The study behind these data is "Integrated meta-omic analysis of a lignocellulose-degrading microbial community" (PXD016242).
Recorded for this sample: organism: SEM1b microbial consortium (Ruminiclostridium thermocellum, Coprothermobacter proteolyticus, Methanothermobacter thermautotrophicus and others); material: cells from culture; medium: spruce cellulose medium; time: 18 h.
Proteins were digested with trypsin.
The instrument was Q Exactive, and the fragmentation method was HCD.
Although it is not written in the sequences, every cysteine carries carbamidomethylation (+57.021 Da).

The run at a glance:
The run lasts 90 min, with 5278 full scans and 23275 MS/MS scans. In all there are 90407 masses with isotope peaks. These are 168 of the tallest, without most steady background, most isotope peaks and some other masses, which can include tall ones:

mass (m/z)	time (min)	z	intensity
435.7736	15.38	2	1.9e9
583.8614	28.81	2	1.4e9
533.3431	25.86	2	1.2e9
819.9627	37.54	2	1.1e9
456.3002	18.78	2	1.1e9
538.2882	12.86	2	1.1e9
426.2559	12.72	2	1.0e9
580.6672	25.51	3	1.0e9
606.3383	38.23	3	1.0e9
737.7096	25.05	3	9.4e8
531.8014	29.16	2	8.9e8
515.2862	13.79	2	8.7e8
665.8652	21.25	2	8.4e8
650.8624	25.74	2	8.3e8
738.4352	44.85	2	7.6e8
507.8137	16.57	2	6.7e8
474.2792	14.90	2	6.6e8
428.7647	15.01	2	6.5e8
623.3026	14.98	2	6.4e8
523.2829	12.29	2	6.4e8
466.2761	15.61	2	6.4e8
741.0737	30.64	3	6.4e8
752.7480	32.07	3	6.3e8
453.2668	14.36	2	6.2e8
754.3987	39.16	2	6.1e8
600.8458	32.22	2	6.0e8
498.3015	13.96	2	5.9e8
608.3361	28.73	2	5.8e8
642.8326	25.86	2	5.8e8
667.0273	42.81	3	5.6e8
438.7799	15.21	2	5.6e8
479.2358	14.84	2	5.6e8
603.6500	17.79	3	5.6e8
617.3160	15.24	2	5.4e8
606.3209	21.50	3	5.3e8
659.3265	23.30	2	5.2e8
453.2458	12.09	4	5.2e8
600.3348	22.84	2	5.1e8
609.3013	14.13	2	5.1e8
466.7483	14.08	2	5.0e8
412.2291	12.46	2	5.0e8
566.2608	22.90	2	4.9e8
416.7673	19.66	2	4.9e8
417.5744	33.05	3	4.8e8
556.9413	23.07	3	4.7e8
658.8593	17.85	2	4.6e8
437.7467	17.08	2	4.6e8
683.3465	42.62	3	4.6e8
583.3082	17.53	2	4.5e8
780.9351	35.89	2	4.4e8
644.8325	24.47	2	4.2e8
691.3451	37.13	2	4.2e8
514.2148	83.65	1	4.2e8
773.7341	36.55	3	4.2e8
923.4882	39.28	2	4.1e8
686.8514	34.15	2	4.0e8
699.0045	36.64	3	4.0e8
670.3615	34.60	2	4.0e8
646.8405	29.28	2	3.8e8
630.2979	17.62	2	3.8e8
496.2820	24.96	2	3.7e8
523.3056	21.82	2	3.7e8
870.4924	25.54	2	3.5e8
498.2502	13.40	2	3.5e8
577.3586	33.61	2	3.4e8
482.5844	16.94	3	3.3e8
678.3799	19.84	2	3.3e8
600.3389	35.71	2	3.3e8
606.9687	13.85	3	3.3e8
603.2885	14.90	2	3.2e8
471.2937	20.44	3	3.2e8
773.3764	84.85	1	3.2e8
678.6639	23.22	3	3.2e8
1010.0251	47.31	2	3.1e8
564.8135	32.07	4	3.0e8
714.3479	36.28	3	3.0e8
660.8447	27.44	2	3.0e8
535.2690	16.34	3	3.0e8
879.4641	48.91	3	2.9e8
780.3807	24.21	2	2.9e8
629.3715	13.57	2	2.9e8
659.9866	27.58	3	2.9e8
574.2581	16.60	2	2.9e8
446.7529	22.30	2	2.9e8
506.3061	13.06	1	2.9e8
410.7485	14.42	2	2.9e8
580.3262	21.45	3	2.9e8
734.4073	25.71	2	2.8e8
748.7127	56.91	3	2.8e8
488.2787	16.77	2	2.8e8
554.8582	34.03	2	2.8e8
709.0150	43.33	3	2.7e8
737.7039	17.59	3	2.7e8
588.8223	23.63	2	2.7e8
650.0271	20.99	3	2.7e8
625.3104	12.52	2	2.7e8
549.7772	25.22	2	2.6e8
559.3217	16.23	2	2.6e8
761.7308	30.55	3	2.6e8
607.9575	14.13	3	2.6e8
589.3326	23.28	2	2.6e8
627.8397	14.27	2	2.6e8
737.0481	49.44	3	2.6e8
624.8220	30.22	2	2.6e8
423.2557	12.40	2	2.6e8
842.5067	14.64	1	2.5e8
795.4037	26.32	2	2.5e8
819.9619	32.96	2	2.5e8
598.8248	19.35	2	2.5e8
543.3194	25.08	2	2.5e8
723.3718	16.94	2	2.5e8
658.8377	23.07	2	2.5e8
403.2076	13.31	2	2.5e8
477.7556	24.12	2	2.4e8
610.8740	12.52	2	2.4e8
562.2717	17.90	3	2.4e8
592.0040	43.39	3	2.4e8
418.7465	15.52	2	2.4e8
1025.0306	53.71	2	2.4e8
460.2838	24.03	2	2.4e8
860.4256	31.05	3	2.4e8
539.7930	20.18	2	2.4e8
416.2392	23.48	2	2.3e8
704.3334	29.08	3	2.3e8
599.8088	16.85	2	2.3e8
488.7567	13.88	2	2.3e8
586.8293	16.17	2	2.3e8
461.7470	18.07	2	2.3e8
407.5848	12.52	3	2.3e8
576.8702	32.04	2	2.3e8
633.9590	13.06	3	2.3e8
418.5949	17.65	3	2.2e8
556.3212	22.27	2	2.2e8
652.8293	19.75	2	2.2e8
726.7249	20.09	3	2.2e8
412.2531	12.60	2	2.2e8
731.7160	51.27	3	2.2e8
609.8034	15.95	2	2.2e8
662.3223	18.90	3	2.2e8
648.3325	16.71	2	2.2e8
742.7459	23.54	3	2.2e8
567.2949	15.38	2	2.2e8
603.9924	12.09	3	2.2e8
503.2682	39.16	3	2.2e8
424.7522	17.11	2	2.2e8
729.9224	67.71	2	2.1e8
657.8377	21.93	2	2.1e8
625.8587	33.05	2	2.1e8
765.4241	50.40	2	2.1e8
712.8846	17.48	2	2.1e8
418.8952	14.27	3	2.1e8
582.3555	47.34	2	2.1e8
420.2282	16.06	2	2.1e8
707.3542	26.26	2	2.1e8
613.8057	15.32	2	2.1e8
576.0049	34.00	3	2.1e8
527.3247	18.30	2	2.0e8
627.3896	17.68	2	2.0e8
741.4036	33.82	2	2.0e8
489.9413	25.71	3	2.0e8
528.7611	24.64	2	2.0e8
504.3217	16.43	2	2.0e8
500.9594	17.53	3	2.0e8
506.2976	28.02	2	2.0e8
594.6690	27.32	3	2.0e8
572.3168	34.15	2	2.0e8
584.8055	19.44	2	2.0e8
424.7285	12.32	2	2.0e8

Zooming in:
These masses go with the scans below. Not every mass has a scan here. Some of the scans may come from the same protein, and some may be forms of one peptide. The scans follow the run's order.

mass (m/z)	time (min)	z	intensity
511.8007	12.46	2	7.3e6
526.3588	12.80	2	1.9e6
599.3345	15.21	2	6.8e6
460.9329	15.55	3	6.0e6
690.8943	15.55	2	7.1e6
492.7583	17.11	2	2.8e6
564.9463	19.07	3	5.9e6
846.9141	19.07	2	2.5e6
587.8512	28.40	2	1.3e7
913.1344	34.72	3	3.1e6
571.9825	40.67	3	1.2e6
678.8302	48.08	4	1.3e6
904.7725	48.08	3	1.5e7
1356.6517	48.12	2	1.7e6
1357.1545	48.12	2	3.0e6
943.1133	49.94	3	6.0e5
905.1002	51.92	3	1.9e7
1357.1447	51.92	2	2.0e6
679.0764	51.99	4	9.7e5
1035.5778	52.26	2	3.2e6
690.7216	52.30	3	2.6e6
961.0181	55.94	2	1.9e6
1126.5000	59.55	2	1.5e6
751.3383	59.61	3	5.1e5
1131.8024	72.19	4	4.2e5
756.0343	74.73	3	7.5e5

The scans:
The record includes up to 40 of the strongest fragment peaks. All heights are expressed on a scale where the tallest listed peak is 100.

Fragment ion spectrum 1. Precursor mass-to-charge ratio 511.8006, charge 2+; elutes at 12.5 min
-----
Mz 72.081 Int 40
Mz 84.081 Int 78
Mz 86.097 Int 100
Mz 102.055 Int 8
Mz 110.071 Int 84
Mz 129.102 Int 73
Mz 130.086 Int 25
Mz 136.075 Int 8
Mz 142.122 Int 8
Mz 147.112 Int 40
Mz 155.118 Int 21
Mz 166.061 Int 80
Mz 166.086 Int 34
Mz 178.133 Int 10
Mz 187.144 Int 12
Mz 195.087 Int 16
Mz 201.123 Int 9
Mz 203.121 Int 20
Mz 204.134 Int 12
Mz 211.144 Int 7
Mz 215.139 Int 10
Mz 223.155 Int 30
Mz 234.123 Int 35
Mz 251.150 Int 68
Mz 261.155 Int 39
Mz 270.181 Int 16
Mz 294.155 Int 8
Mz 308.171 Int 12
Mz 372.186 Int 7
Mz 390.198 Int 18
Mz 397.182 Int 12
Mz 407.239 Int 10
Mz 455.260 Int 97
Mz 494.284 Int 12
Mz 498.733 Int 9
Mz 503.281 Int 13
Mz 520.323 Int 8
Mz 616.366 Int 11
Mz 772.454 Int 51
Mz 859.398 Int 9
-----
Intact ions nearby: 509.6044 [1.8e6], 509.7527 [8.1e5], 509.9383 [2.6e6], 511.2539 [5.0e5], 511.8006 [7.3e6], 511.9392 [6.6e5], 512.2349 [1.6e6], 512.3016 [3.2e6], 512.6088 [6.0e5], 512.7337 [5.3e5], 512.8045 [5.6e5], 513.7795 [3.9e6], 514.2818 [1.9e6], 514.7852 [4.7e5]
Assignments:
y1	147.112
y2	204.134
y3	261.155
y4	390.198
y5	503.281
y6	616.366
y8	772.454
y9^2+	455.260
b2	251.150
b3	308.171
b4	407.239
b5	520.323
y1-H2O	129.102
y1-NH3	130.086
y4-H2O	372.186
a2	223.155
int HG	195.087
int GVI	270.181
int HGV	294.155
V immonium	72.081
K-NH3 immonium	84.081
L/I immonium	86.097
E immonium	102.055
H immonium	110.071
Call: IHGVIIEGGK
Estimated confidence: 90%
Source protein: Peptidase M20 domain-containing protein 2 (SAMN05660923_00269, A0A1H2R1H6, Tepidimicrobium xylanilyticum)

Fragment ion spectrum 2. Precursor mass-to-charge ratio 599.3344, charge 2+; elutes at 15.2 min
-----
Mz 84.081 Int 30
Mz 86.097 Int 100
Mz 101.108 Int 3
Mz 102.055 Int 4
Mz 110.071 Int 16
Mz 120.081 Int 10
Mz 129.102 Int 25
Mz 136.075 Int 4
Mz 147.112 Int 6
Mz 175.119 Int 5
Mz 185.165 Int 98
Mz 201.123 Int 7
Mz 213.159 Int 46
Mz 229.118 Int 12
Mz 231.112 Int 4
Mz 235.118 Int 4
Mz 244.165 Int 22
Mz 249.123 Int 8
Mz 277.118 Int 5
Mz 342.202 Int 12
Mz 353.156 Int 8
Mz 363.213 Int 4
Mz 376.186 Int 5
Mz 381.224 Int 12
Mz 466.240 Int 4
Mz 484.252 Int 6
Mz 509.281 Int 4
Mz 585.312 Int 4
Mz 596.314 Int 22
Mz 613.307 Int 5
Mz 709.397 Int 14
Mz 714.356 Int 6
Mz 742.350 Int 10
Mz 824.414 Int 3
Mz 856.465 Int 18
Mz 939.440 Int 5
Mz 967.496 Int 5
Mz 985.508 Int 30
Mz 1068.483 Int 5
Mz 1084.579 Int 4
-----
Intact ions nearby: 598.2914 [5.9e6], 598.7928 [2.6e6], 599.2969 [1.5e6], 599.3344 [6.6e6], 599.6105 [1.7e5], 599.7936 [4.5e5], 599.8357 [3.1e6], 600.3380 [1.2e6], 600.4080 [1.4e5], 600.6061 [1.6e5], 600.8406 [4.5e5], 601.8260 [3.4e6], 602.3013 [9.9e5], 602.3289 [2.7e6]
Assignments: none made
Call: not identified

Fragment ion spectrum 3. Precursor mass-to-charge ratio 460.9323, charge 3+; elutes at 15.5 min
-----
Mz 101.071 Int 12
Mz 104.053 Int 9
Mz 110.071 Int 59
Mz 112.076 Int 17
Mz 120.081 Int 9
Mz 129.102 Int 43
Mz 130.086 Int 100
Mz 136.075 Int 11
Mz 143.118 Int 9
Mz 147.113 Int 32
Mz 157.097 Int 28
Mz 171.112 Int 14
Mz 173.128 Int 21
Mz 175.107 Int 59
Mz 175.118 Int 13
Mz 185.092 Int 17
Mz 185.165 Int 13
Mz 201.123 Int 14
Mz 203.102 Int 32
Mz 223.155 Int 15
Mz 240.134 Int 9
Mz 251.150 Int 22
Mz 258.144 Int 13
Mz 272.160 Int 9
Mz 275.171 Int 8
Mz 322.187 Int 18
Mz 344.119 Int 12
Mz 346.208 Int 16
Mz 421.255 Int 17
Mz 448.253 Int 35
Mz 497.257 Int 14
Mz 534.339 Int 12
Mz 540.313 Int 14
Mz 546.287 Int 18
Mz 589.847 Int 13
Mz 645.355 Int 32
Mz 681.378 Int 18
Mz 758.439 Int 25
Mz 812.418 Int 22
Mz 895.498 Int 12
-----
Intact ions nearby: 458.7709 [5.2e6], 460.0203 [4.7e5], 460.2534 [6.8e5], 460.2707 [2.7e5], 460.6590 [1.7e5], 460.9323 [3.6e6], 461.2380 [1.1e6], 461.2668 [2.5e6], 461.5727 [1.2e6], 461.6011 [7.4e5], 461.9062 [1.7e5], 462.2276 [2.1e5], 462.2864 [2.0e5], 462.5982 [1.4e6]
Assignments:
y1	147.113
y2	275.171
y3	346.208
y5	546.287
y7	758.439
y8	895.498
y8^2+	448.253
y10^2+	540.313
y11^2+	589.847
b2	203.102
y1-H2O	129.102
y1-NH3	130.086
y2-NH3	258.144
b2-H2O	185.092
a2	175.107
int VA-CO	143.118
int VA	171.112
int TV-CO	173.128
int TV	201.123
int LH-CO	223.155
int LH	251.150
int TVA	272.160
int ALH	322.187
int VALH	421.255
Q immonium	101.071
H immonium	110.071
Call: TTVALHVIAEAQK
Estimated confidence: 98%
Source protein: Protein RecA (recA, L7VRB1, Thermoclostridium stercorarium)

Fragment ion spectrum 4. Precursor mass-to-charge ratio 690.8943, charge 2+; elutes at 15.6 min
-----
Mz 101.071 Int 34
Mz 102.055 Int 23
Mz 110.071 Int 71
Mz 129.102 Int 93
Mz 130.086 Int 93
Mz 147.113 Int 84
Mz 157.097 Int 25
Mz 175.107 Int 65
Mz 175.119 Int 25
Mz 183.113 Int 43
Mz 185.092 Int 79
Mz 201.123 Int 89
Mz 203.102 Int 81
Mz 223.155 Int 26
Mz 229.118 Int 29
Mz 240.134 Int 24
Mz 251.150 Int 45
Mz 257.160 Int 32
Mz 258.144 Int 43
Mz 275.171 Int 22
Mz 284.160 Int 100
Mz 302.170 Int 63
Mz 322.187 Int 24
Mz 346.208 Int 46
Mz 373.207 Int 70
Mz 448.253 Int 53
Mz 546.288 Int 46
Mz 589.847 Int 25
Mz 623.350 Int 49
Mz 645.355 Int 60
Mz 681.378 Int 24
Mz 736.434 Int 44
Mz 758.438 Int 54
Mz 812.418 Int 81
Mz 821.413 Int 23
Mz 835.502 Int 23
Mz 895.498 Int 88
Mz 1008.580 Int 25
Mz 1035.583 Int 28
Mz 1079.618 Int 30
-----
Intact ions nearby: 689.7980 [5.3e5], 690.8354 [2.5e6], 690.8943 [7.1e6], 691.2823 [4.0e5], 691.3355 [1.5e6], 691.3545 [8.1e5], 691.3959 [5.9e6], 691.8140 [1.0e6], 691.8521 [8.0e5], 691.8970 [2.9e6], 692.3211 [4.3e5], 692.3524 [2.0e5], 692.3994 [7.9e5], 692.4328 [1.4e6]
The same neutral mass as scan 3, at another charge and at about the same time. Recurring here: that scan's y1, y2, y3, y5, y7, y8, y8^2+ and y11^2+.
Assignments:
y1	147.113
y2	275.171
y3	346.208
y5	546.288
y7	758.438
y8	895.498
y8^2+	448.253
y9	1008.580
y10	1079.618
y11^2+	589.847
b2	203.102
b3	302.170
b4	373.207
b6	623.350
b8	835.502
b10	1035.583
y1-H2O	129.102
y1-NH3	130.086
y2-H2O	257.160
y2-NH3	258.144
b2-H2O	185.092
b3-H2O	284.160
a2	175.107
int TV-H2O	183.113
int TV	201.123
int LH-CO	223.155
int LH	251.150
int ALH	322.187
Q immonium	101.071
E immonium	102.055
H immonium	110.071
Call: TTVALHVIAEAQK
Estimated confidence: 65%
Lower-ranked matches: TTVALHIVAEAQK, probability 35%
Source protein: Protein RecA (recA, L7VRB1, Thermoclostridium stercorarium), if the peptide is right

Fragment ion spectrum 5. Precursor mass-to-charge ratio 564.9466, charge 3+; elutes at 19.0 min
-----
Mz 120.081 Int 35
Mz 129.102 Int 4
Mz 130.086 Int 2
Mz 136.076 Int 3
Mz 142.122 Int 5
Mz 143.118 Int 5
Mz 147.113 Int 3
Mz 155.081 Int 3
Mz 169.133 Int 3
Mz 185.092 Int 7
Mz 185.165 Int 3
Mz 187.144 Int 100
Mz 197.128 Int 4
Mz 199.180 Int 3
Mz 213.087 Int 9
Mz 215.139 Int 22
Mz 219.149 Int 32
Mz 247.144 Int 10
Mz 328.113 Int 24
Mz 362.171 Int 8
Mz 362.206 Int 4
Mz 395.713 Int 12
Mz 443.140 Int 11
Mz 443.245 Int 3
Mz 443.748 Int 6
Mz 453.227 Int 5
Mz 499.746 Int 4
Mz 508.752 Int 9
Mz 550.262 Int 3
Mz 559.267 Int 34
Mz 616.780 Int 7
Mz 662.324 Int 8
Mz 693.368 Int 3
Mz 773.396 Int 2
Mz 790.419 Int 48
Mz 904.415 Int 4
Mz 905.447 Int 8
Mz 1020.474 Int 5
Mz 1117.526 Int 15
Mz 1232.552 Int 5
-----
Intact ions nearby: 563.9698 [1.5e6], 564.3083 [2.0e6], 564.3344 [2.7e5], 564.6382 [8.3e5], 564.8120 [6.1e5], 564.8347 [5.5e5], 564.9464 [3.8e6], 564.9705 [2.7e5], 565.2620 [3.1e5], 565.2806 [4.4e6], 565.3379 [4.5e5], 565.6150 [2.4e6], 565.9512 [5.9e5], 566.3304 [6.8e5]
Assignments:
y1	147.113
y5	693.368
y6	790.419
y6^2+	395.713
y7	905.447
y7^2+	453.227
y8	1020.474
y9	1117.526
y9^2+	559.267
y10	1232.552
y10^2+	616.780
b2	215.139
b3	362.206
y1-H2O	129.102
y1-NH3	130.086
y6-NH3	773.396
y9-H2O^2+	550.262
b2-H2O	197.128
a2	187.144
int N[+0.9840]P-CO	185.092
int N[+0.9840]P	213.087
int FV-CO	219.149
int FV	247.144
int N[+0.9840]PD	328.113
int FVN[+0.9840]	362.171
int N[+0.9840]PDD	443.140
F immonium	120.081
Call: TIFVN[+0.9840]PDDPENFRK
Estimated confidence: 99%
Source protein: Methionine gamma-lyase MdeA (mdeA, L7VPS5, Thermoclostridium stercorarium)

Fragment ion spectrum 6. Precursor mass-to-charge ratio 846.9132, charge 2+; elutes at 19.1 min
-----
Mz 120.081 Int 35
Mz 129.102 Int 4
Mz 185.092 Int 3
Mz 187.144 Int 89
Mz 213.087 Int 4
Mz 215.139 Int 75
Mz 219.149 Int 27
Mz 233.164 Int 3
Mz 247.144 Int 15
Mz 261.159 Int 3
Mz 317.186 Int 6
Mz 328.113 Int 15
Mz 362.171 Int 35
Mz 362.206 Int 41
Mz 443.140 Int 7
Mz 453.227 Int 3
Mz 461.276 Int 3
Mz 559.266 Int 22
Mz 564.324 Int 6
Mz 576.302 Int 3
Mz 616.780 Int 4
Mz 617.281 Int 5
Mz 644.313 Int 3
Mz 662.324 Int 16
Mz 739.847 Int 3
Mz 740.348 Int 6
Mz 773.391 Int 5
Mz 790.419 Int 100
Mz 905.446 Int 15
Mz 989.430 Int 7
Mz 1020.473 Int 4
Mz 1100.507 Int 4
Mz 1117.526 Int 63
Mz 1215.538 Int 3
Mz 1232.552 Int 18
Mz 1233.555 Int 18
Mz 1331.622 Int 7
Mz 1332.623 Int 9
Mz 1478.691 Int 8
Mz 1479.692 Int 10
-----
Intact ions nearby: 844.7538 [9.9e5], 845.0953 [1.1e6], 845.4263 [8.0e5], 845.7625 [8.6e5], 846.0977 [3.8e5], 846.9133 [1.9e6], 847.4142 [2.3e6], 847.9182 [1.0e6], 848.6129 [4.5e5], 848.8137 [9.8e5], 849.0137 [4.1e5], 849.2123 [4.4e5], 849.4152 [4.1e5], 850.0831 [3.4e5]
Same neutral mass as scan 5, at another charge and at about the same time. Recurring here: scan 5's y6, y7, y7^2+, y8, y9, y9^2+, y10 and y10^2+.
Assignments:
y4	564.324
y6	790.419
y7	905.446
y7^2+	453.227
y8	1020.473
y9	1117.526
y9^2+	559.266
y10	1232.552
y10^2+	616.780
y11	1331.622
y12	1478.691
y12^2+	739.847
b2	215.139
b3	362.206
b4	461.276
b5	576.302
y1-H2O	129.102
y6-NH3	773.391
y9-NH3	1100.507
a2	187.144
int N[+0.9840]P-CO	185.092
int N[+0.9840]P	213.087
int FV-CO	219.149
int IF-CO	233.164
int FV	247.144
int IF	261.159
int N[+0.9840]PD	328.113
int FVN[+0.9840]	362.171
int N[+0.9840]PDD	443.140
int PENFR	644.313
F immonium	120.081
y10^2+ 13C	617.281
y10 13C	1233.555
y11 13C	1332.623
y12 13C	1479.692
Call: TIFVN[+0.9840]PDDPENFRK
Estimated confidence: 99%
Source protein: Methionine gamma-lyase MdeA (mdeA, L7VPS5, Thermoclostridium stercorarium)

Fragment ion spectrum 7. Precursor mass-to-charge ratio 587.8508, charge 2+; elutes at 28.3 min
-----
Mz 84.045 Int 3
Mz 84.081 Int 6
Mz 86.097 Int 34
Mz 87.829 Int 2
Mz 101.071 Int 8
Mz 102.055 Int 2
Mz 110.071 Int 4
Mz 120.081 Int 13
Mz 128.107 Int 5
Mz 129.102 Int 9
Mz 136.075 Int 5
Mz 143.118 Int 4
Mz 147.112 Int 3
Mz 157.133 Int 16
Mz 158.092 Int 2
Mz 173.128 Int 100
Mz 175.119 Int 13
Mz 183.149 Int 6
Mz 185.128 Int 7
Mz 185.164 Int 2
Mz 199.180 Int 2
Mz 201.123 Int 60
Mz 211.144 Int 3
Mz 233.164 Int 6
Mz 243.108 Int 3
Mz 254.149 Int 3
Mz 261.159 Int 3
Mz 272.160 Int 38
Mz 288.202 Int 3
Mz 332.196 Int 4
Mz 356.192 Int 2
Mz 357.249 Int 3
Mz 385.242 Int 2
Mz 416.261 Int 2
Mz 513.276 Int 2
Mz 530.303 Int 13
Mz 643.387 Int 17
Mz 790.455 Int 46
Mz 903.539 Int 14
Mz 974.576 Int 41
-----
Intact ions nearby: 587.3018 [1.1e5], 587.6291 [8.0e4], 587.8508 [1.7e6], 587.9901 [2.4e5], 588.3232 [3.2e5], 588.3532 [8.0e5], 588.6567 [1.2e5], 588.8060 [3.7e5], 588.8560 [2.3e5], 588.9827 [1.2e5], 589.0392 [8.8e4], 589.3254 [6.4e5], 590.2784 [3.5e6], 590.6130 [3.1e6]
Assignments:
y1	175.119
y2	288.202
y3	416.261
y4	530.303
y5	643.387
y6	790.455
y7	903.539
y8	974.576
b2	201.123
b3	272.160
b4	385.242
y1-NH3	158.092
y4-NH3	513.276
b3-H2O	254.149
a2	173.128
a4	357.249
int AI-CO	157.133
int AI	185.128
int IF-CO	233.164
int NQ	243.108
int IF	261.159
int AIF	332.196
int INQ	356.192
Q-NH3 immonium	84.045
L/I immonium	86.097
Q immonium	101.071
F immonium	120.081
Call: TVAIFINQLR
Estimated confidence: 99%
Source protein: Protein RecA (recA, L7VRB1, Thermoclostridium stercorarium)

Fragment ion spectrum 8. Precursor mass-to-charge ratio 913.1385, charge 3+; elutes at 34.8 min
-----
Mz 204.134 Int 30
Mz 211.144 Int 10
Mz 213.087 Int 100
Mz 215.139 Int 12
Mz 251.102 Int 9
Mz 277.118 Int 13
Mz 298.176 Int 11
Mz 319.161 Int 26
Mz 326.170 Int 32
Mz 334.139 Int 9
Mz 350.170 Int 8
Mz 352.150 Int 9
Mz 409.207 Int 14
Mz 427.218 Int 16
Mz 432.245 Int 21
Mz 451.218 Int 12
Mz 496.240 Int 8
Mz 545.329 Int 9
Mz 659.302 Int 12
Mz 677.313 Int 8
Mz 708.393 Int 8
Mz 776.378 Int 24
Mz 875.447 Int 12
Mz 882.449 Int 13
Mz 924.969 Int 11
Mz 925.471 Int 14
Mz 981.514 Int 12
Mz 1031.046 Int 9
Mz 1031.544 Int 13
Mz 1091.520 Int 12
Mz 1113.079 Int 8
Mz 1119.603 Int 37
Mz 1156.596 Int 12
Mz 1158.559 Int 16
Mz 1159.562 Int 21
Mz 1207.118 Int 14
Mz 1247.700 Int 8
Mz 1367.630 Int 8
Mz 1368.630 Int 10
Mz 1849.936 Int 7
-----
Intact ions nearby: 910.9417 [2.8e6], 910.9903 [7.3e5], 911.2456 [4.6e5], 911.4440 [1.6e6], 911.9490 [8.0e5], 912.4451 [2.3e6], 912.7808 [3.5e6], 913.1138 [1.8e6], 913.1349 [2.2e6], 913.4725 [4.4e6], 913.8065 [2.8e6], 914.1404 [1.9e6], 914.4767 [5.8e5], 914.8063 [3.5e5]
Assignments:
y2	204.134
y3	319.161
y4	432.245
y5	545.329
y6	708.393
y10	1119.603
y11	1247.700
y17^2+	924.969
y18^2+	981.514
y19^2+	1031.046
b2	213.087
b3	326.170
b4	427.218
b6	677.313
b7	776.378
b4-H2O	409.207
b5-H2O	496.240
b6-H2O	659.302
b11-NH3	1158.559
a3	298.176
int IT	215.139
int SY	251.102
int TSY-H2O	334.139
int SYV	350.170
int TSY	352.150
int TSYV	451.218
y17^2+ 13C	925.471
y19^2+ 13C	1031.544
b11-NH3 13C	1159.562
Call: PDITSYVITGQDAEKPSVQYIIDGK
Estimated confidence: 99%
Source protein: Periplasmic sugar-binding protein (rbsB, B5Y8T2, Coprothermobacter proteolyticus)

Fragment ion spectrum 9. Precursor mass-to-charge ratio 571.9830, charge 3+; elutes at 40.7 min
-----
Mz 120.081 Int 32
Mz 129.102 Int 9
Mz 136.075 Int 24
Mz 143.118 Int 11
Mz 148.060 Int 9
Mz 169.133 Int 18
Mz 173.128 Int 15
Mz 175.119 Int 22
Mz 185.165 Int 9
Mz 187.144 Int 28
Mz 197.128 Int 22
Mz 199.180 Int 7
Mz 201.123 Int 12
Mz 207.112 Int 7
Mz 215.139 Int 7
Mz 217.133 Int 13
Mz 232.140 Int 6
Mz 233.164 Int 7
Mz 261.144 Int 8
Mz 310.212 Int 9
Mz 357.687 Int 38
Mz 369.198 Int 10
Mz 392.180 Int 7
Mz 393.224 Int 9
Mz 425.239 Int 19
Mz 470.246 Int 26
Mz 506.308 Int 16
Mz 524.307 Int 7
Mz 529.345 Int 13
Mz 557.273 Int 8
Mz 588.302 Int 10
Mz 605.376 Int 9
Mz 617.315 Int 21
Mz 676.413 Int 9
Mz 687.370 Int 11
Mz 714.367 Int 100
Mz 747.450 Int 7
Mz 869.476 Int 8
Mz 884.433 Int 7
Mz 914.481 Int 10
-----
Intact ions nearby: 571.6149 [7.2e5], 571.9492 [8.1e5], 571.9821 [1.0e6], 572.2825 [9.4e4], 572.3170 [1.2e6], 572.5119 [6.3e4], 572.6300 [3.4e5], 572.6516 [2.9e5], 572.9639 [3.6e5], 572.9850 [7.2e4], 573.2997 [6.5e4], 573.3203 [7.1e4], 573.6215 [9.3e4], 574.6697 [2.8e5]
Assignments:
y1	175.119
y2	232.140
y3	369.198
y4	470.246
y5	617.315
y6	714.367
y6^2+	357.687
y8	914.481
b2	197.128
b5	524.307
b6	687.370
b8-H2O	869.476
a2	169.133
int LS-CO	173.128
int LS	201.123
int PVL	310.212
int LDY	392.180
int PVLD	425.239
int PVLDY	588.302
F immonium	120.081
Y immonium	136.075
Call: VPVLDYLSIPFTHGR
Estimated confidence: 99%
Source protein: Conserved protein (MTH_376, O26476, Methanothermobacter thermautotrophicus)
Likely also present: AYGQSSVFEAAVIFAR/3 at m/z 572.63, with y3 393.224, y4 506.308, y5 605.376, y6 676.413, y7 747.450

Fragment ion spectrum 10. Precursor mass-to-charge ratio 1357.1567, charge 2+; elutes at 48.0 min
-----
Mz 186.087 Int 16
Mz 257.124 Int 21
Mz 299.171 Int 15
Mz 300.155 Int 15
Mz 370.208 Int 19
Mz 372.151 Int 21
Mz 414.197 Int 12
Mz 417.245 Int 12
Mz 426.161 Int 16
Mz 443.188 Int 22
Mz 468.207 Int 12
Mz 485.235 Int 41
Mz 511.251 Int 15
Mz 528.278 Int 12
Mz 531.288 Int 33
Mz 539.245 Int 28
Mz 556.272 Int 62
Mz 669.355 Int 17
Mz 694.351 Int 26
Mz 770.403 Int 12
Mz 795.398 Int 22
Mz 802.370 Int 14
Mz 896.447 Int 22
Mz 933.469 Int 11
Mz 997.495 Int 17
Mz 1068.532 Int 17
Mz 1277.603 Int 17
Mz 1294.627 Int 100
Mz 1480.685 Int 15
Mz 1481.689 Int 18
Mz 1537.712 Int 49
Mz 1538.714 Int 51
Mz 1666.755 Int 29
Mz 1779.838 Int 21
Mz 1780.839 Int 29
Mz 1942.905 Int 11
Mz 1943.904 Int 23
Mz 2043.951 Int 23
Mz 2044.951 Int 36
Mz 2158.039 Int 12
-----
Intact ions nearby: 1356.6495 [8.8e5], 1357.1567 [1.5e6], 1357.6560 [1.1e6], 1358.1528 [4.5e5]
Assignments:
y4	417.245
y5	531.288
y6	694.351
y7	795.398
y8	896.447
y9	997.495
y10	1068.532
y12	1294.627
y14	1480.685
y15	1537.712
y16	1666.755
y17	1779.838
y18	1942.905
y19	2043.951
b3	300.155
b4	414.197
b5	485.235
b6	556.272
b7	669.355
b8	770.403
b9	933.469
y12-NH3	1277.603
b5-NH3	468.207
b6-NH3	539.245
a6	528.278
int NA	186.087
int NAA	257.124
int AIN	299.171
int AINA	370.208
y14 13C	1481.689
y15 13C	1538.714
y17 13C	1780.839
y18 13C	1943.904
y19 13C	2044.951
Call: DAINAAITYLEGGEPEATTTYNNGVK selected as M+1
Estimated confidence: 99%
Source protein: Periplasmic sugar-binding protein (rbsB, B5Y8T2, Coprothermobacter proteolyticus)

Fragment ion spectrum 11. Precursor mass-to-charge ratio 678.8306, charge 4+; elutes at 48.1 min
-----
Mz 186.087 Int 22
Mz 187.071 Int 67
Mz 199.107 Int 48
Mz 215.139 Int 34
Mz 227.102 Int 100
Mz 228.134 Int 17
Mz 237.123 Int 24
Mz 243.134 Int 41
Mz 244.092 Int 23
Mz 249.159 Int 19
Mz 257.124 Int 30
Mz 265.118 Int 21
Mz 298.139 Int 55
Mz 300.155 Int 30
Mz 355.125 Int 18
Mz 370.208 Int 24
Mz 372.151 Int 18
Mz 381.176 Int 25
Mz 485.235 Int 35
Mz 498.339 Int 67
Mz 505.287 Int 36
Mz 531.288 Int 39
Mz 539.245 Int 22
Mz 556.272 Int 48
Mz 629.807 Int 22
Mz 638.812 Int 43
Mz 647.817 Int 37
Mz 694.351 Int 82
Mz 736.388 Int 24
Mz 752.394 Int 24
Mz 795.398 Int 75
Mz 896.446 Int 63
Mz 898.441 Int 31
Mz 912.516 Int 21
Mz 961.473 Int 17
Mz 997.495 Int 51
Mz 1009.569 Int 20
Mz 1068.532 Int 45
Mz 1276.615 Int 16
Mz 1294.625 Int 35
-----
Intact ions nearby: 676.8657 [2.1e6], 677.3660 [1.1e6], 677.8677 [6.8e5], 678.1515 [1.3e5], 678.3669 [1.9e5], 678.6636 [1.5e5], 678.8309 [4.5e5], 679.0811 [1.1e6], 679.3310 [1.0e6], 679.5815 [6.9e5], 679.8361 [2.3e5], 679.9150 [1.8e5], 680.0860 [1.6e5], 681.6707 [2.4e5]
Assignments:
y5	531.288
y6	694.351
y7	795.398
y8	896.446
y9	997.495
y10	1068.532
y12	1294.625
y12^2+	647.817
b2	187.071
b3	300.155
b5	485.235
b6	556.272
y12-H2O	1276.615
y12-H2O^2+	638.812
b6-NH3	539.245
b8-H2O	752.394
int NA	186.087
int EP-CO	199.107
int IT	215.139
int EP	227.102
int IN	228.134
int TY-CO	237.123
int LE	243.134
int EGG	244.092
int NAA	257.124
int TY	265.118
int PEA	298.139
int AINA	370.208
Call: DAINAAITYLEGGEPEATTTYNNGVK
Estimated confidence: 90%
Source protein: Periplasmic sugar-binding protein (rbsB, B5Y8T2, Coprothermobacter proteolyticus)

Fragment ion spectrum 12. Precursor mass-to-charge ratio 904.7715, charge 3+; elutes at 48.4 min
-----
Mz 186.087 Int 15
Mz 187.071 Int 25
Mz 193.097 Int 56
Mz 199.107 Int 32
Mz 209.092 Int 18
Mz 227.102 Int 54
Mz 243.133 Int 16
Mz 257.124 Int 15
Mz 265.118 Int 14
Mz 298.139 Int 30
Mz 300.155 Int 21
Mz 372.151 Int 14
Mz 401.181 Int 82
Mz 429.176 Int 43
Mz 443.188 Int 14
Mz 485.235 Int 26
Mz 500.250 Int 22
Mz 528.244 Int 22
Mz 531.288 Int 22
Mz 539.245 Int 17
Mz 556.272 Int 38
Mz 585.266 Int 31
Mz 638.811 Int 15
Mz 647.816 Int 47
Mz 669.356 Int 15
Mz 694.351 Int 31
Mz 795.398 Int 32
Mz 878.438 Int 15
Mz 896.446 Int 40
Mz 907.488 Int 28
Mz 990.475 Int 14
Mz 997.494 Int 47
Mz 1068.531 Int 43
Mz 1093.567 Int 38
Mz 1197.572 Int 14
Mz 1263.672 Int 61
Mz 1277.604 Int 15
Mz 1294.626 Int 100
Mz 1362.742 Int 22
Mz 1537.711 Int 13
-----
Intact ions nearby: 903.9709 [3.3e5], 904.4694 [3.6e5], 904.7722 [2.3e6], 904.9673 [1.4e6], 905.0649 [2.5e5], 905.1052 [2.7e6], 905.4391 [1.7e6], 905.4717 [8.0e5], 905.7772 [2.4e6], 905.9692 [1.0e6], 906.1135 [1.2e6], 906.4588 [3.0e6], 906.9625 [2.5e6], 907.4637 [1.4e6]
Same neutral mass as scan 11, at another charge and at about the same time. The peaks in common include that scan's y5, y6, y7, y8, y9, y10, y12 and y12^2+.
Assignments:
y5	531.288
y6	694.351
y7	795.398
y8	896.446
y9	997.494
y10	1068.531
y11	1197.572
y12	1294.626
y12^2+	647.816
y15	1537.711
b2	187.071
b3	300.155
b5	485.235
b6	556.272
b7	669.356
y8-H2O	878.438
y12-NH3	1277.604
y12-H2O^2+	638.811
b6-NH3	539.245
int NA	186.087
int EP-CO	199.107
int EP-H2O	209.092
int EP	227.102
int LE	243.133
int NAA	257.124
int TY	265.118
int PEA	298.139
Call: DAINAAITYLEGGEPEATTTYNNGVK
Estimated confidence: 99%
Source protein: Periplasmic sugar-binding protein (rbsB, B5Y8T2, Coprothermobacter proteolyticus)

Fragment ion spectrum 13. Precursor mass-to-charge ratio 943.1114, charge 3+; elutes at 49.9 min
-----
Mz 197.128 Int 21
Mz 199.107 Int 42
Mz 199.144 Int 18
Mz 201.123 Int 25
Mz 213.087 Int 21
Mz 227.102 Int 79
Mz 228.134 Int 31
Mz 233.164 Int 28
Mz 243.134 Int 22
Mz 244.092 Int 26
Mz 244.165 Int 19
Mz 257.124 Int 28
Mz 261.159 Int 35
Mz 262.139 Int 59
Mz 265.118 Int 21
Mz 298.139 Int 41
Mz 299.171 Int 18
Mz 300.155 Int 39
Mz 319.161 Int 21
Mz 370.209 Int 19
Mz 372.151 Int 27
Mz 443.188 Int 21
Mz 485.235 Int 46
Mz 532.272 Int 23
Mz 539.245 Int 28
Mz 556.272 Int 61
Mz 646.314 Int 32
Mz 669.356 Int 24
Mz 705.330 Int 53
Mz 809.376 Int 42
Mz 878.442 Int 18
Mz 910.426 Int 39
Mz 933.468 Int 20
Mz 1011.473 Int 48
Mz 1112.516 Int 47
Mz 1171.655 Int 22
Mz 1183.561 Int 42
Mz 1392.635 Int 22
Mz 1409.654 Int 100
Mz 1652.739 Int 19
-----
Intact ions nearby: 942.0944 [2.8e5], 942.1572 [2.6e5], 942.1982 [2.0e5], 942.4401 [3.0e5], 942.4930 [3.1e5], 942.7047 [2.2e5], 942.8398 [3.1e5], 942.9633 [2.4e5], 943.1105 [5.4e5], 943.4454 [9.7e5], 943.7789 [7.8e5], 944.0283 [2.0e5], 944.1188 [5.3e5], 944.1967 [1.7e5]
Relative to scan 11, the neutral mass is about 115.02 Da heavier. Recurring here: that scan's b3, b5 and b6. Shifted by that mass: scan 11's y5 to 646.314 (y6 here), y6 to 809.376 (y7 here), y7 to 910.426 (y8 here), y8 to 1011.473 (y9 here), y9 to 1112.516 (y10 here).
Assignments:
y2	262.139
y5	532.272
y6	646.314
y7	809.376
y8	910.426
y9	1011.473
y10	1112.516
y11	1183.561
y13	1409.654
y13^2+	705.330
y16	1652.739
b3	300.155
b5	485.235
b6	556.272
b7	669.356
b9	933.468
y13-NH3	1392.635
b6-NH3	539.245
int EP-CO	199.107
int EP	227.102
int IN	228.134
int LE	243.134
int EGG	244.092
int NAA	257.124
int TY	265.118
int PEA	298.139
int AIN	299.171
int AINA	370.209
Call: DAINAAITYLEGGEPEATTTYNNGVKD
Estimated confidence: 99%
Source protein: Periplasmic sugar-binding protein (rbsB, B5Y8T2, Coprothermobacter proteolyticus)

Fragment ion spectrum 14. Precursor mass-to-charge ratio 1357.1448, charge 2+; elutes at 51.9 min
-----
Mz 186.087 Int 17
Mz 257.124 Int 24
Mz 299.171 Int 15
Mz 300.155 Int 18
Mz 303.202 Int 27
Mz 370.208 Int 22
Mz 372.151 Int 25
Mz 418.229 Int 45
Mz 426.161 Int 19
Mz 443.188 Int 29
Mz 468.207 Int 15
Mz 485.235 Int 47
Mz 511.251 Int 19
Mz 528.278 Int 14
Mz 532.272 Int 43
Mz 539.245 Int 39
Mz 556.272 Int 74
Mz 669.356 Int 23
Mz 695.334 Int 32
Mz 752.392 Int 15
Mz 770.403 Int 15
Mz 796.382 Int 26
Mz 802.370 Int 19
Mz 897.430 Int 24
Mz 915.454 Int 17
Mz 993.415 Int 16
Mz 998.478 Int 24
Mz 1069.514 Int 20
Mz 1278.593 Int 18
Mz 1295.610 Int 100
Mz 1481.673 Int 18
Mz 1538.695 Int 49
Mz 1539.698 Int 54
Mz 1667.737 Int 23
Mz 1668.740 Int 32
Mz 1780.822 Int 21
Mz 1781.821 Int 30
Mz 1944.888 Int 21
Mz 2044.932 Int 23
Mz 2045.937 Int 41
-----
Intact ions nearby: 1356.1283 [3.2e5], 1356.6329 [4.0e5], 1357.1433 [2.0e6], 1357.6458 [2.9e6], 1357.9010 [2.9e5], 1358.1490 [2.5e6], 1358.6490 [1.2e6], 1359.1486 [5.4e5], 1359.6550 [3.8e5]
Relative to scan 11, this peptide measures about 0.98 Da heavier. Shared peaks include that scan's b3, b5 and b6. Shifted by that mass: scan 11's y5 to 532.272, y6 to 695.334, y7 to 796.382, y8 to 897.430, y9 to 998.478.
Assignments:
y3	303.202
y4	418.229
y5	532.272
y6	695.334
y7	796.382
y8	897.430
y9	998.478
y10	1069.514
y12	1295.610
y14	1481.673
y15	1538.695
y16	1667.737
y17	1780.822
y19	2044.932
b3	300.155
b5	485.235
b6	556.272
b7	669.356
b8	770.403
y12-NH3	1278.593
b5-NH3	468.207
b6-NH3	539.245
b8-H2O	752.392
b9-H2O	915.454
a6	528.278
int NA	186.087
int NAA	257.124
int AIN	299.171
int AINA	370.208
y15 13C	1539.698
y16 13C	1668.740
y17 13C	1781.821
y19 13C	2045.937
Call: DAINAAITYLEGGEPEATTTYNN[+0.9840]GVK
Estimated confidence: 98%
Source protein: Periplasmic sugar-binding protein (rbsB, B5Y8T2, Coprothermobacter proteolyticus)

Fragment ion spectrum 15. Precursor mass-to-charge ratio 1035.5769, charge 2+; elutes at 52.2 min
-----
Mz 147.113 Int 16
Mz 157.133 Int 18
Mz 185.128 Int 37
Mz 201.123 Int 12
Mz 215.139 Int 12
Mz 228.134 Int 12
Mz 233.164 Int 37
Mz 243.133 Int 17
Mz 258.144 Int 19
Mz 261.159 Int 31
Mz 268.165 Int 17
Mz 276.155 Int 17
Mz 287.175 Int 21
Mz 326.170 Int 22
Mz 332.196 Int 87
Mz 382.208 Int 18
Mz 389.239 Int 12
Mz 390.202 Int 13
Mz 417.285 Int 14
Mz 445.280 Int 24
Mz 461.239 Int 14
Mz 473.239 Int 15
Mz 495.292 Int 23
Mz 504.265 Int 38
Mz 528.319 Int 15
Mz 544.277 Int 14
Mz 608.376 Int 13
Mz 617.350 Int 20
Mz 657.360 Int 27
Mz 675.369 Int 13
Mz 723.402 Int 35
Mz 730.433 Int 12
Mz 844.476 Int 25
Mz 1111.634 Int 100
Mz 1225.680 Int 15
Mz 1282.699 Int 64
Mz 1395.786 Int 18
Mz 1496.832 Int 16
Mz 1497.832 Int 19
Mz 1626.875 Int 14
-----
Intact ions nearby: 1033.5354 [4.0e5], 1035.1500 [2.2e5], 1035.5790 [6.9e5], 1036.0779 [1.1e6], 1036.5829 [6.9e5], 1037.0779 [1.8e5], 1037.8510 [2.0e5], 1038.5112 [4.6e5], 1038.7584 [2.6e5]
Assignments:
y1	147.113
y2	276.155
y3	389.239
y4	504.265
y5	617.350
y6	730.433
y7	844.476
y10	1111.634
y11	1225.680
y12	1282.699
y13	1395.786
y14	1496.832
b2	185.128
b3	332.196
b4	445.280
b6	675.369
y2-H2O	258.144
b6-H2O	657.360
a2	157.133
a4	417.285
int TI	215.139
int IN	228.134
int IF-CO	233.164
int IE	243.133
int IF	261.159
int PGI	268.165
int IGNP	382.208
int FIE	390.202
int PGINL	495.292
int PGINLI	608.376
y14 13C	1497.832
Call: AIFIETIGNPGINLIDIEK
Estimated confidence: 99%
Source protein: Methionine gamma-lyase MdeA (mdeA, L7VPS5, Thermoclostridium stercorarium)

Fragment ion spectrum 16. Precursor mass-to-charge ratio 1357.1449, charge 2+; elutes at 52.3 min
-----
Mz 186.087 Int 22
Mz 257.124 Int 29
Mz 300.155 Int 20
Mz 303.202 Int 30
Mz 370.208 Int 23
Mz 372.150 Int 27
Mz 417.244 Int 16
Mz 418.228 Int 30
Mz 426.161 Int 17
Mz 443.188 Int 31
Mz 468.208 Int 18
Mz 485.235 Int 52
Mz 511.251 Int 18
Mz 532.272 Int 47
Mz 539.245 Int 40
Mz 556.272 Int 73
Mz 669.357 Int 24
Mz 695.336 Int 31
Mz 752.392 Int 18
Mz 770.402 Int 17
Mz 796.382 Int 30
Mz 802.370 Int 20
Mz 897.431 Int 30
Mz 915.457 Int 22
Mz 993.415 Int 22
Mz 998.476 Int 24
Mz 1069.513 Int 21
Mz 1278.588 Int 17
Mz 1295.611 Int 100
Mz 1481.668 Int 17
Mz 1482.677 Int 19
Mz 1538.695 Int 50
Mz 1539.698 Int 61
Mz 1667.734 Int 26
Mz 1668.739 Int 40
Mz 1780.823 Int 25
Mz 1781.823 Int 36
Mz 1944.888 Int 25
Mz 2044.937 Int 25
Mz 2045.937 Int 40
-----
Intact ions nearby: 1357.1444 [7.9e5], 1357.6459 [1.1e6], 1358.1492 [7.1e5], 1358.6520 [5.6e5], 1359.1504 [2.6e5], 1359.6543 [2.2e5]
Same precursor as scan 14 and at about the same time. The peaks in common include scan 14's y9, y10, y12, y14, y15, y16, y17 and y19.
Assignments:
y3	303.202
y4	418.228
y5	532.272
y6	695.336
y7	796.382
y8	897.431
y9	998.476
y10	1069.513
y12	1295.611
y14	1481.668
y15	1538.695
y16	1667.734
y17	1780.823
y19	2044.937
b3	300.155
b5	485.235
b6	556.272
b7	669.357
b8	770.402
y12-NH3	1278.588
b5-NH3	468.208
b6-NH3	539.245
b8-H2O	752.392
b9-H2O	915.457
int NA	186.087
int NAA	257.124
int AINA	370.208
y14 13C	1482.677
y15 13C	1539.698
y16 13C	1668.739
y17 13C	1781.823
y19 13C	2045.937
Call: DAINAAITYLEGGEPEATTTYNN[+0.9840]GVK
Estimated confidence: 85%
Lower-ranked matches: DAINAAITYLEGGEPEATTTYN[+0.9840]NGVK, probability 15%
Source protein: Periplasmic sugar-binding protein (rbsB, B5Y8T2, Coprothermobacter proteolyticus)

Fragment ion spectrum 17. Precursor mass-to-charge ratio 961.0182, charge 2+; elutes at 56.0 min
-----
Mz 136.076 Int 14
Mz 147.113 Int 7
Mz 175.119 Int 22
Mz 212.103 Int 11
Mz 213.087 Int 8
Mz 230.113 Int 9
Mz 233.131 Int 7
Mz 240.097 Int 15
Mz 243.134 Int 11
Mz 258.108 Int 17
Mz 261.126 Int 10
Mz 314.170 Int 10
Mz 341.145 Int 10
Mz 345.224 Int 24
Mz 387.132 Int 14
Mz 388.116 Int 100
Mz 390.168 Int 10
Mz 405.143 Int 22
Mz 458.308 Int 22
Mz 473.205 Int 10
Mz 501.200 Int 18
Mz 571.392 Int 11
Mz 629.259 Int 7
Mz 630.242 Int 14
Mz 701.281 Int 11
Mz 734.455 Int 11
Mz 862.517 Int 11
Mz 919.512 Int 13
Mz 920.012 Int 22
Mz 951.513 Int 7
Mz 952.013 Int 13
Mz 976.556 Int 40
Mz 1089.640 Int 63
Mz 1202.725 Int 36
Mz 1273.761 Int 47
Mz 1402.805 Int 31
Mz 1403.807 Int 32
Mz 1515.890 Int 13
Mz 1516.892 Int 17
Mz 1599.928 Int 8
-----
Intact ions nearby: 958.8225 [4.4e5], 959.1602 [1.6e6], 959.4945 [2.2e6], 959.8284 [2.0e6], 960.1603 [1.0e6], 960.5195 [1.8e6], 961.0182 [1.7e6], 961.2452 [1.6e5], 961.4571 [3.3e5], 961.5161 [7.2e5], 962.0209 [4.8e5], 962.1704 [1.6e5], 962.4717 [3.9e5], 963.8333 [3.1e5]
Assignments: none made
Call: not identified

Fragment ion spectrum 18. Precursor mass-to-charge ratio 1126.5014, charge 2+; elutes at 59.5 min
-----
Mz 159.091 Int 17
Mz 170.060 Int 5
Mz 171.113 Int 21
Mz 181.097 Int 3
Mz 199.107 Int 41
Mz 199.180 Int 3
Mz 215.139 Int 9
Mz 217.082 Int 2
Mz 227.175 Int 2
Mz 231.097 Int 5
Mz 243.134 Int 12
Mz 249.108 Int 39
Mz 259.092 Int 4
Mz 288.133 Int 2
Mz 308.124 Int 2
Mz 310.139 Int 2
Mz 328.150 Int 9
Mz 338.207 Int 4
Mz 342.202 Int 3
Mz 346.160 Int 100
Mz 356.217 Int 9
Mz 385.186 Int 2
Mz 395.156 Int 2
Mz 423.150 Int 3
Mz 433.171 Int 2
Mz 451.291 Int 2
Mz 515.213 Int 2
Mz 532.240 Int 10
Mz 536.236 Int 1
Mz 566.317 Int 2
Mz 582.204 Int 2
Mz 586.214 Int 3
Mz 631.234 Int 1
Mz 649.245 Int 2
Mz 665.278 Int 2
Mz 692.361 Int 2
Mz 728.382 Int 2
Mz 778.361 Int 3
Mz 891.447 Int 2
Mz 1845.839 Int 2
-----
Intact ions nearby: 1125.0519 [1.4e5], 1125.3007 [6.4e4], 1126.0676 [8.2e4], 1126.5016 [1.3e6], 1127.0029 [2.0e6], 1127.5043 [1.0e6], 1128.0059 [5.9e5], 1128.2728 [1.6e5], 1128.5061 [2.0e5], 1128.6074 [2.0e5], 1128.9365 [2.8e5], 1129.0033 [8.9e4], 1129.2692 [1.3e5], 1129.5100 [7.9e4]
Assignments:
y2	249.108
y3	346.160
y4	532.240
b2	243.134
b3	356.217
b7	728.382
b8	891.447
y2-H2O	231.097
y3-H2O	328.150
b3-H2O	338.207
b4-H2O	451.291
b5-H2O	566.317
a2	215.139
int PT-CO	171.113
int PT-H2O	181.097
int PT	199.107
int IL-CO	199.180
int SE	217.082
int IL	227.175
int TW	288.133
int SGY	308.124
int LID	342.202
int TWP	385.186
int DSGY	423.150
W immonium	159.091
Call: EILIDSGYYSESDFTWPTE
Estimated confidence: 90%
Source protein: Periplasmic sugar-binding protein (rbsB, B5Y8T2, Coprothermobacter proteolyticus)

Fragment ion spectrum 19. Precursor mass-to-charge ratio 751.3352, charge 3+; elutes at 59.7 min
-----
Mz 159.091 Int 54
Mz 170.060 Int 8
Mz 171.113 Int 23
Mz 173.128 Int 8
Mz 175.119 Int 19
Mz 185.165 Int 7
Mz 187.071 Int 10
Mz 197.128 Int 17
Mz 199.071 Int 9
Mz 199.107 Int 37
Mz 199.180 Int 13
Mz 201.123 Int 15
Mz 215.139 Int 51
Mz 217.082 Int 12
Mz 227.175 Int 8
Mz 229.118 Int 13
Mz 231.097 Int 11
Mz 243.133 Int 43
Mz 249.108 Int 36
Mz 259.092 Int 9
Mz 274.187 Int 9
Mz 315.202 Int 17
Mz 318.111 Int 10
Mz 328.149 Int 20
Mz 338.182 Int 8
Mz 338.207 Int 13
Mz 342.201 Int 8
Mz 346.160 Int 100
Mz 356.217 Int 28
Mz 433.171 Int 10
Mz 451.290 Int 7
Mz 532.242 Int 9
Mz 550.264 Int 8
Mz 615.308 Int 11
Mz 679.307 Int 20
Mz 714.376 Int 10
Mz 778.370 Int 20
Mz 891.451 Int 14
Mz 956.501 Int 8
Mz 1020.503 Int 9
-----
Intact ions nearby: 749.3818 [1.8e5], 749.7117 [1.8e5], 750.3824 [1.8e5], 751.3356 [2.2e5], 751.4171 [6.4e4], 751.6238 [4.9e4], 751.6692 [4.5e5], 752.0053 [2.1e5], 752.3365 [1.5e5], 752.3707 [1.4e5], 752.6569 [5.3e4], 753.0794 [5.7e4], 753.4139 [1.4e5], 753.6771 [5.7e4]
Same neutral mass as scan 18, at another charge and at about the same time. Shared peaks include that scan's b2, b3, b8, y2, y3 and y4.
Assignments:
y2	249.108
y3	346.160
y4	532.242
b2	243.133
b3	356.217
b8	891.451
y2-H2O	231.097
y3-H2O	328.149
b3-H2O	338.207
b4-H2O	451.290
a2	215.139
int PT-CO	171.113
int SE-H2O	199.071
int PT	199.107
int IL-CO	199.180
int ID-CO	201.123
int SE	217.082
int IL	227.175
int ID	229.118
int LID	342.201
W immonium	159.091
Call: EILIDSGYYSESDFTWPTE
Estimated confidence: 90%
Source protein: Periplasmic sugar-binding protein (rbsB, B5Y8T2, Coprothermobacter proteolyticus)

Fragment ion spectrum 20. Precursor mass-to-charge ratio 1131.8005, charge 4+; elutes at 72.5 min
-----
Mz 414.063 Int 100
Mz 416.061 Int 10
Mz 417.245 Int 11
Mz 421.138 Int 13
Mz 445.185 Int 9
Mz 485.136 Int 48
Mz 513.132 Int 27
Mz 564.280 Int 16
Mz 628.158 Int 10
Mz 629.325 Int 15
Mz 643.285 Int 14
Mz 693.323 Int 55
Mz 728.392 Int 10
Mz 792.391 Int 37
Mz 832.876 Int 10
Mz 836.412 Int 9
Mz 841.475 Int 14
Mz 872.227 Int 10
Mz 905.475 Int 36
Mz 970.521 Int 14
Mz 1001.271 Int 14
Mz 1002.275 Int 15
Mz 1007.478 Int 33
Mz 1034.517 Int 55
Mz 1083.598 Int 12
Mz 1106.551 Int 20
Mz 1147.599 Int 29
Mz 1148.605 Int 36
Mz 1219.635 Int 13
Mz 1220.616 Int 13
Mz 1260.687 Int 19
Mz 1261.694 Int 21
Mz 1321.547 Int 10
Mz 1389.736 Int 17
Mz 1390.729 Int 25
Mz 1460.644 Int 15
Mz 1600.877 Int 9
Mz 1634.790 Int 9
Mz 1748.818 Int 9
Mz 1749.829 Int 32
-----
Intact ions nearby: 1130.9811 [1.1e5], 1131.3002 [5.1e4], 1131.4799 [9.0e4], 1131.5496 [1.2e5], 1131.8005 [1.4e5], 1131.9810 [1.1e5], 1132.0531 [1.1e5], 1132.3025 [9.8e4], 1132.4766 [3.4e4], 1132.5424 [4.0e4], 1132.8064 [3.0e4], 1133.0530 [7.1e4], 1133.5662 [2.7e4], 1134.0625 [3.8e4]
Assignments: none made
Call: unidentified

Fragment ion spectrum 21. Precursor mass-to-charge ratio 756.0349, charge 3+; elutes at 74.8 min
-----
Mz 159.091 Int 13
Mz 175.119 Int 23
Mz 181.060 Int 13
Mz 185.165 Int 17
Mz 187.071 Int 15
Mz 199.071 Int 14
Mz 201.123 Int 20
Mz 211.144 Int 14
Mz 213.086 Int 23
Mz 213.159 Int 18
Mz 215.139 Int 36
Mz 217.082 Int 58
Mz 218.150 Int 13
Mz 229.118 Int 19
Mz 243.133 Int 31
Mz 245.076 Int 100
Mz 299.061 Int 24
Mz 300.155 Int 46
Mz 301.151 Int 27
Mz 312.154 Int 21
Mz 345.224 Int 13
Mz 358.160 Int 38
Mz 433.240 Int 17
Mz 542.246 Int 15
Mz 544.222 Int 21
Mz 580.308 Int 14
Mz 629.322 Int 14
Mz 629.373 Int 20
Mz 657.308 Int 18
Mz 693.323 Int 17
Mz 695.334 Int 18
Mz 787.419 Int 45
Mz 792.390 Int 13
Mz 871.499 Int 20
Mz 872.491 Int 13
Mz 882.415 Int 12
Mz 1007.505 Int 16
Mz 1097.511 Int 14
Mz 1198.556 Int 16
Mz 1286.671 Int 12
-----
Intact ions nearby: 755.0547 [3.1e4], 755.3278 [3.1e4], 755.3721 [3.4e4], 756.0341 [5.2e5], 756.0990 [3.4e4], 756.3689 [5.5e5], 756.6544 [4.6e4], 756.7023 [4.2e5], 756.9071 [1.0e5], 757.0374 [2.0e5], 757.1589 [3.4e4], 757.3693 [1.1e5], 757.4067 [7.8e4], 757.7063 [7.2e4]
Assignments:
y2	218.150
y4	433.240
y5	580.308
y6	695.334
b2	245.076
b3	358.160
b5	544.222
b6	657.308
y2-NH3	201.123
a2	217.082
int IAD	300.155
W immonium	159.091
Call: DEIADIIGQITTN[+0.9840]WDFNTAK
Estimated confidence: 70%
Lower-ranked matches: DEIADIIGQ[+0.9840]ITTNWDFNTAK, probability 20%
Source protein: Periplasmic sugar-binding protein (rbsB, B5Y8T2, Coprothermobacter proteolyticus)

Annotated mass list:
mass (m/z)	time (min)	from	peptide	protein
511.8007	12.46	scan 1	IHGVIIEGGK	Peptidase M20 domain-containing protein 2 (A0A1H2R1H6)
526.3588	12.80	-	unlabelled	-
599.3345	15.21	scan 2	unlabelled	-
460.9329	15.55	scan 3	TTVALHVIAEAQK	recA
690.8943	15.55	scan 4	TTVALHVIAEAQK (uncertain)	recA, if the peptide is right
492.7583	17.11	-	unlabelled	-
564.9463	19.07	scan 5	TIFVN[+0.9840]PDDPENFRK	mdeA
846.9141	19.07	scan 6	TIFVN[+0.9840]PDDPENFRK	mdeA
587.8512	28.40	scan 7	TVAIFINQLR	recA
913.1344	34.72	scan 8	PDITSYVITGQDAEKPSVQYIIDGK	rbsB
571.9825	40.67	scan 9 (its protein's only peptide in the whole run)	VPVLDYLSIPFTHGR	Conserved protein (O26476) (rests on one peptide)
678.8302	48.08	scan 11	DAINAAITYLEGGEPEATTTYNNGVK	rbsB
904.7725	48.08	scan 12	DAINAAITYLEGGEPEATTTYNNGVK	rbsB
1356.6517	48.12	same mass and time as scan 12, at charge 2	DAINAAITYLEGGEPEATTTYNNGVK	rbsB
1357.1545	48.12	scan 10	DAINAAITYLEGGEPEATTTYNNGVK selected as M+1	rbsB
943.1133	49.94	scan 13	DAINAAITYLEGGEPEATTTYNNGVKD	rbsB
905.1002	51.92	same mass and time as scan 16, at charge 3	DAINAAITYLEGGEPEATTTYNN[+0.9840]GVK (site uncertain)	rbsB
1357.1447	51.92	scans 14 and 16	DAINAAITYLEGGEPEATTTYNN[+0.9840]GVK	rbsB
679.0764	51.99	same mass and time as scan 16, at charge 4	DAINAAITYLEGGEPEATTTYNN[+0.9840]GVK (site uncertain)	rbsB
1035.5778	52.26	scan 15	AIFIETIGNPGINLIDIEK	mdeA
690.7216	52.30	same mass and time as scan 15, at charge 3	AIFIETIGNPGINLIDIEK	mdeA
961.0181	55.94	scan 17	unlabelled	-
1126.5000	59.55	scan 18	EILIDSGYYSESDFTWPTE	rbsB
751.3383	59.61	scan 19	EILIDSGYYSESDFTWPTE	rbsB
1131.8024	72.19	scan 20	unlabelled	-
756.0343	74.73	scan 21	DEIADIIGQITTN[+0.9840]WDFNTAK (site uncertain)	rbsB

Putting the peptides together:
- Scans 3 and 7: 2 peptides of Protein RecA (recA, L7VRB1, Thermoclostridium stercorarium). These scans cover residues 73-85 and 187-196 of its 345 residues. Scan 4 may belong here too.
- Scans 5, 6 and 15: 2 peptides of Methionine gamma-lyase MdeA (mdeA, L7VPS5, Thermoclostridium stercorarium). These scans cover residues 146-159 and 167-185 of its 445 residues.
- Scans 8, 10, 11, 12, 13, 14, 16, 18, 19 and 21: 5 peptides of Periplasmic sugar-binding protein (rbsB, B5Y8T2, Coprothermobacter proteolyticus). These scans cover residues 211-230, 269-293, 308-334 and 352-370 of its 370 residues.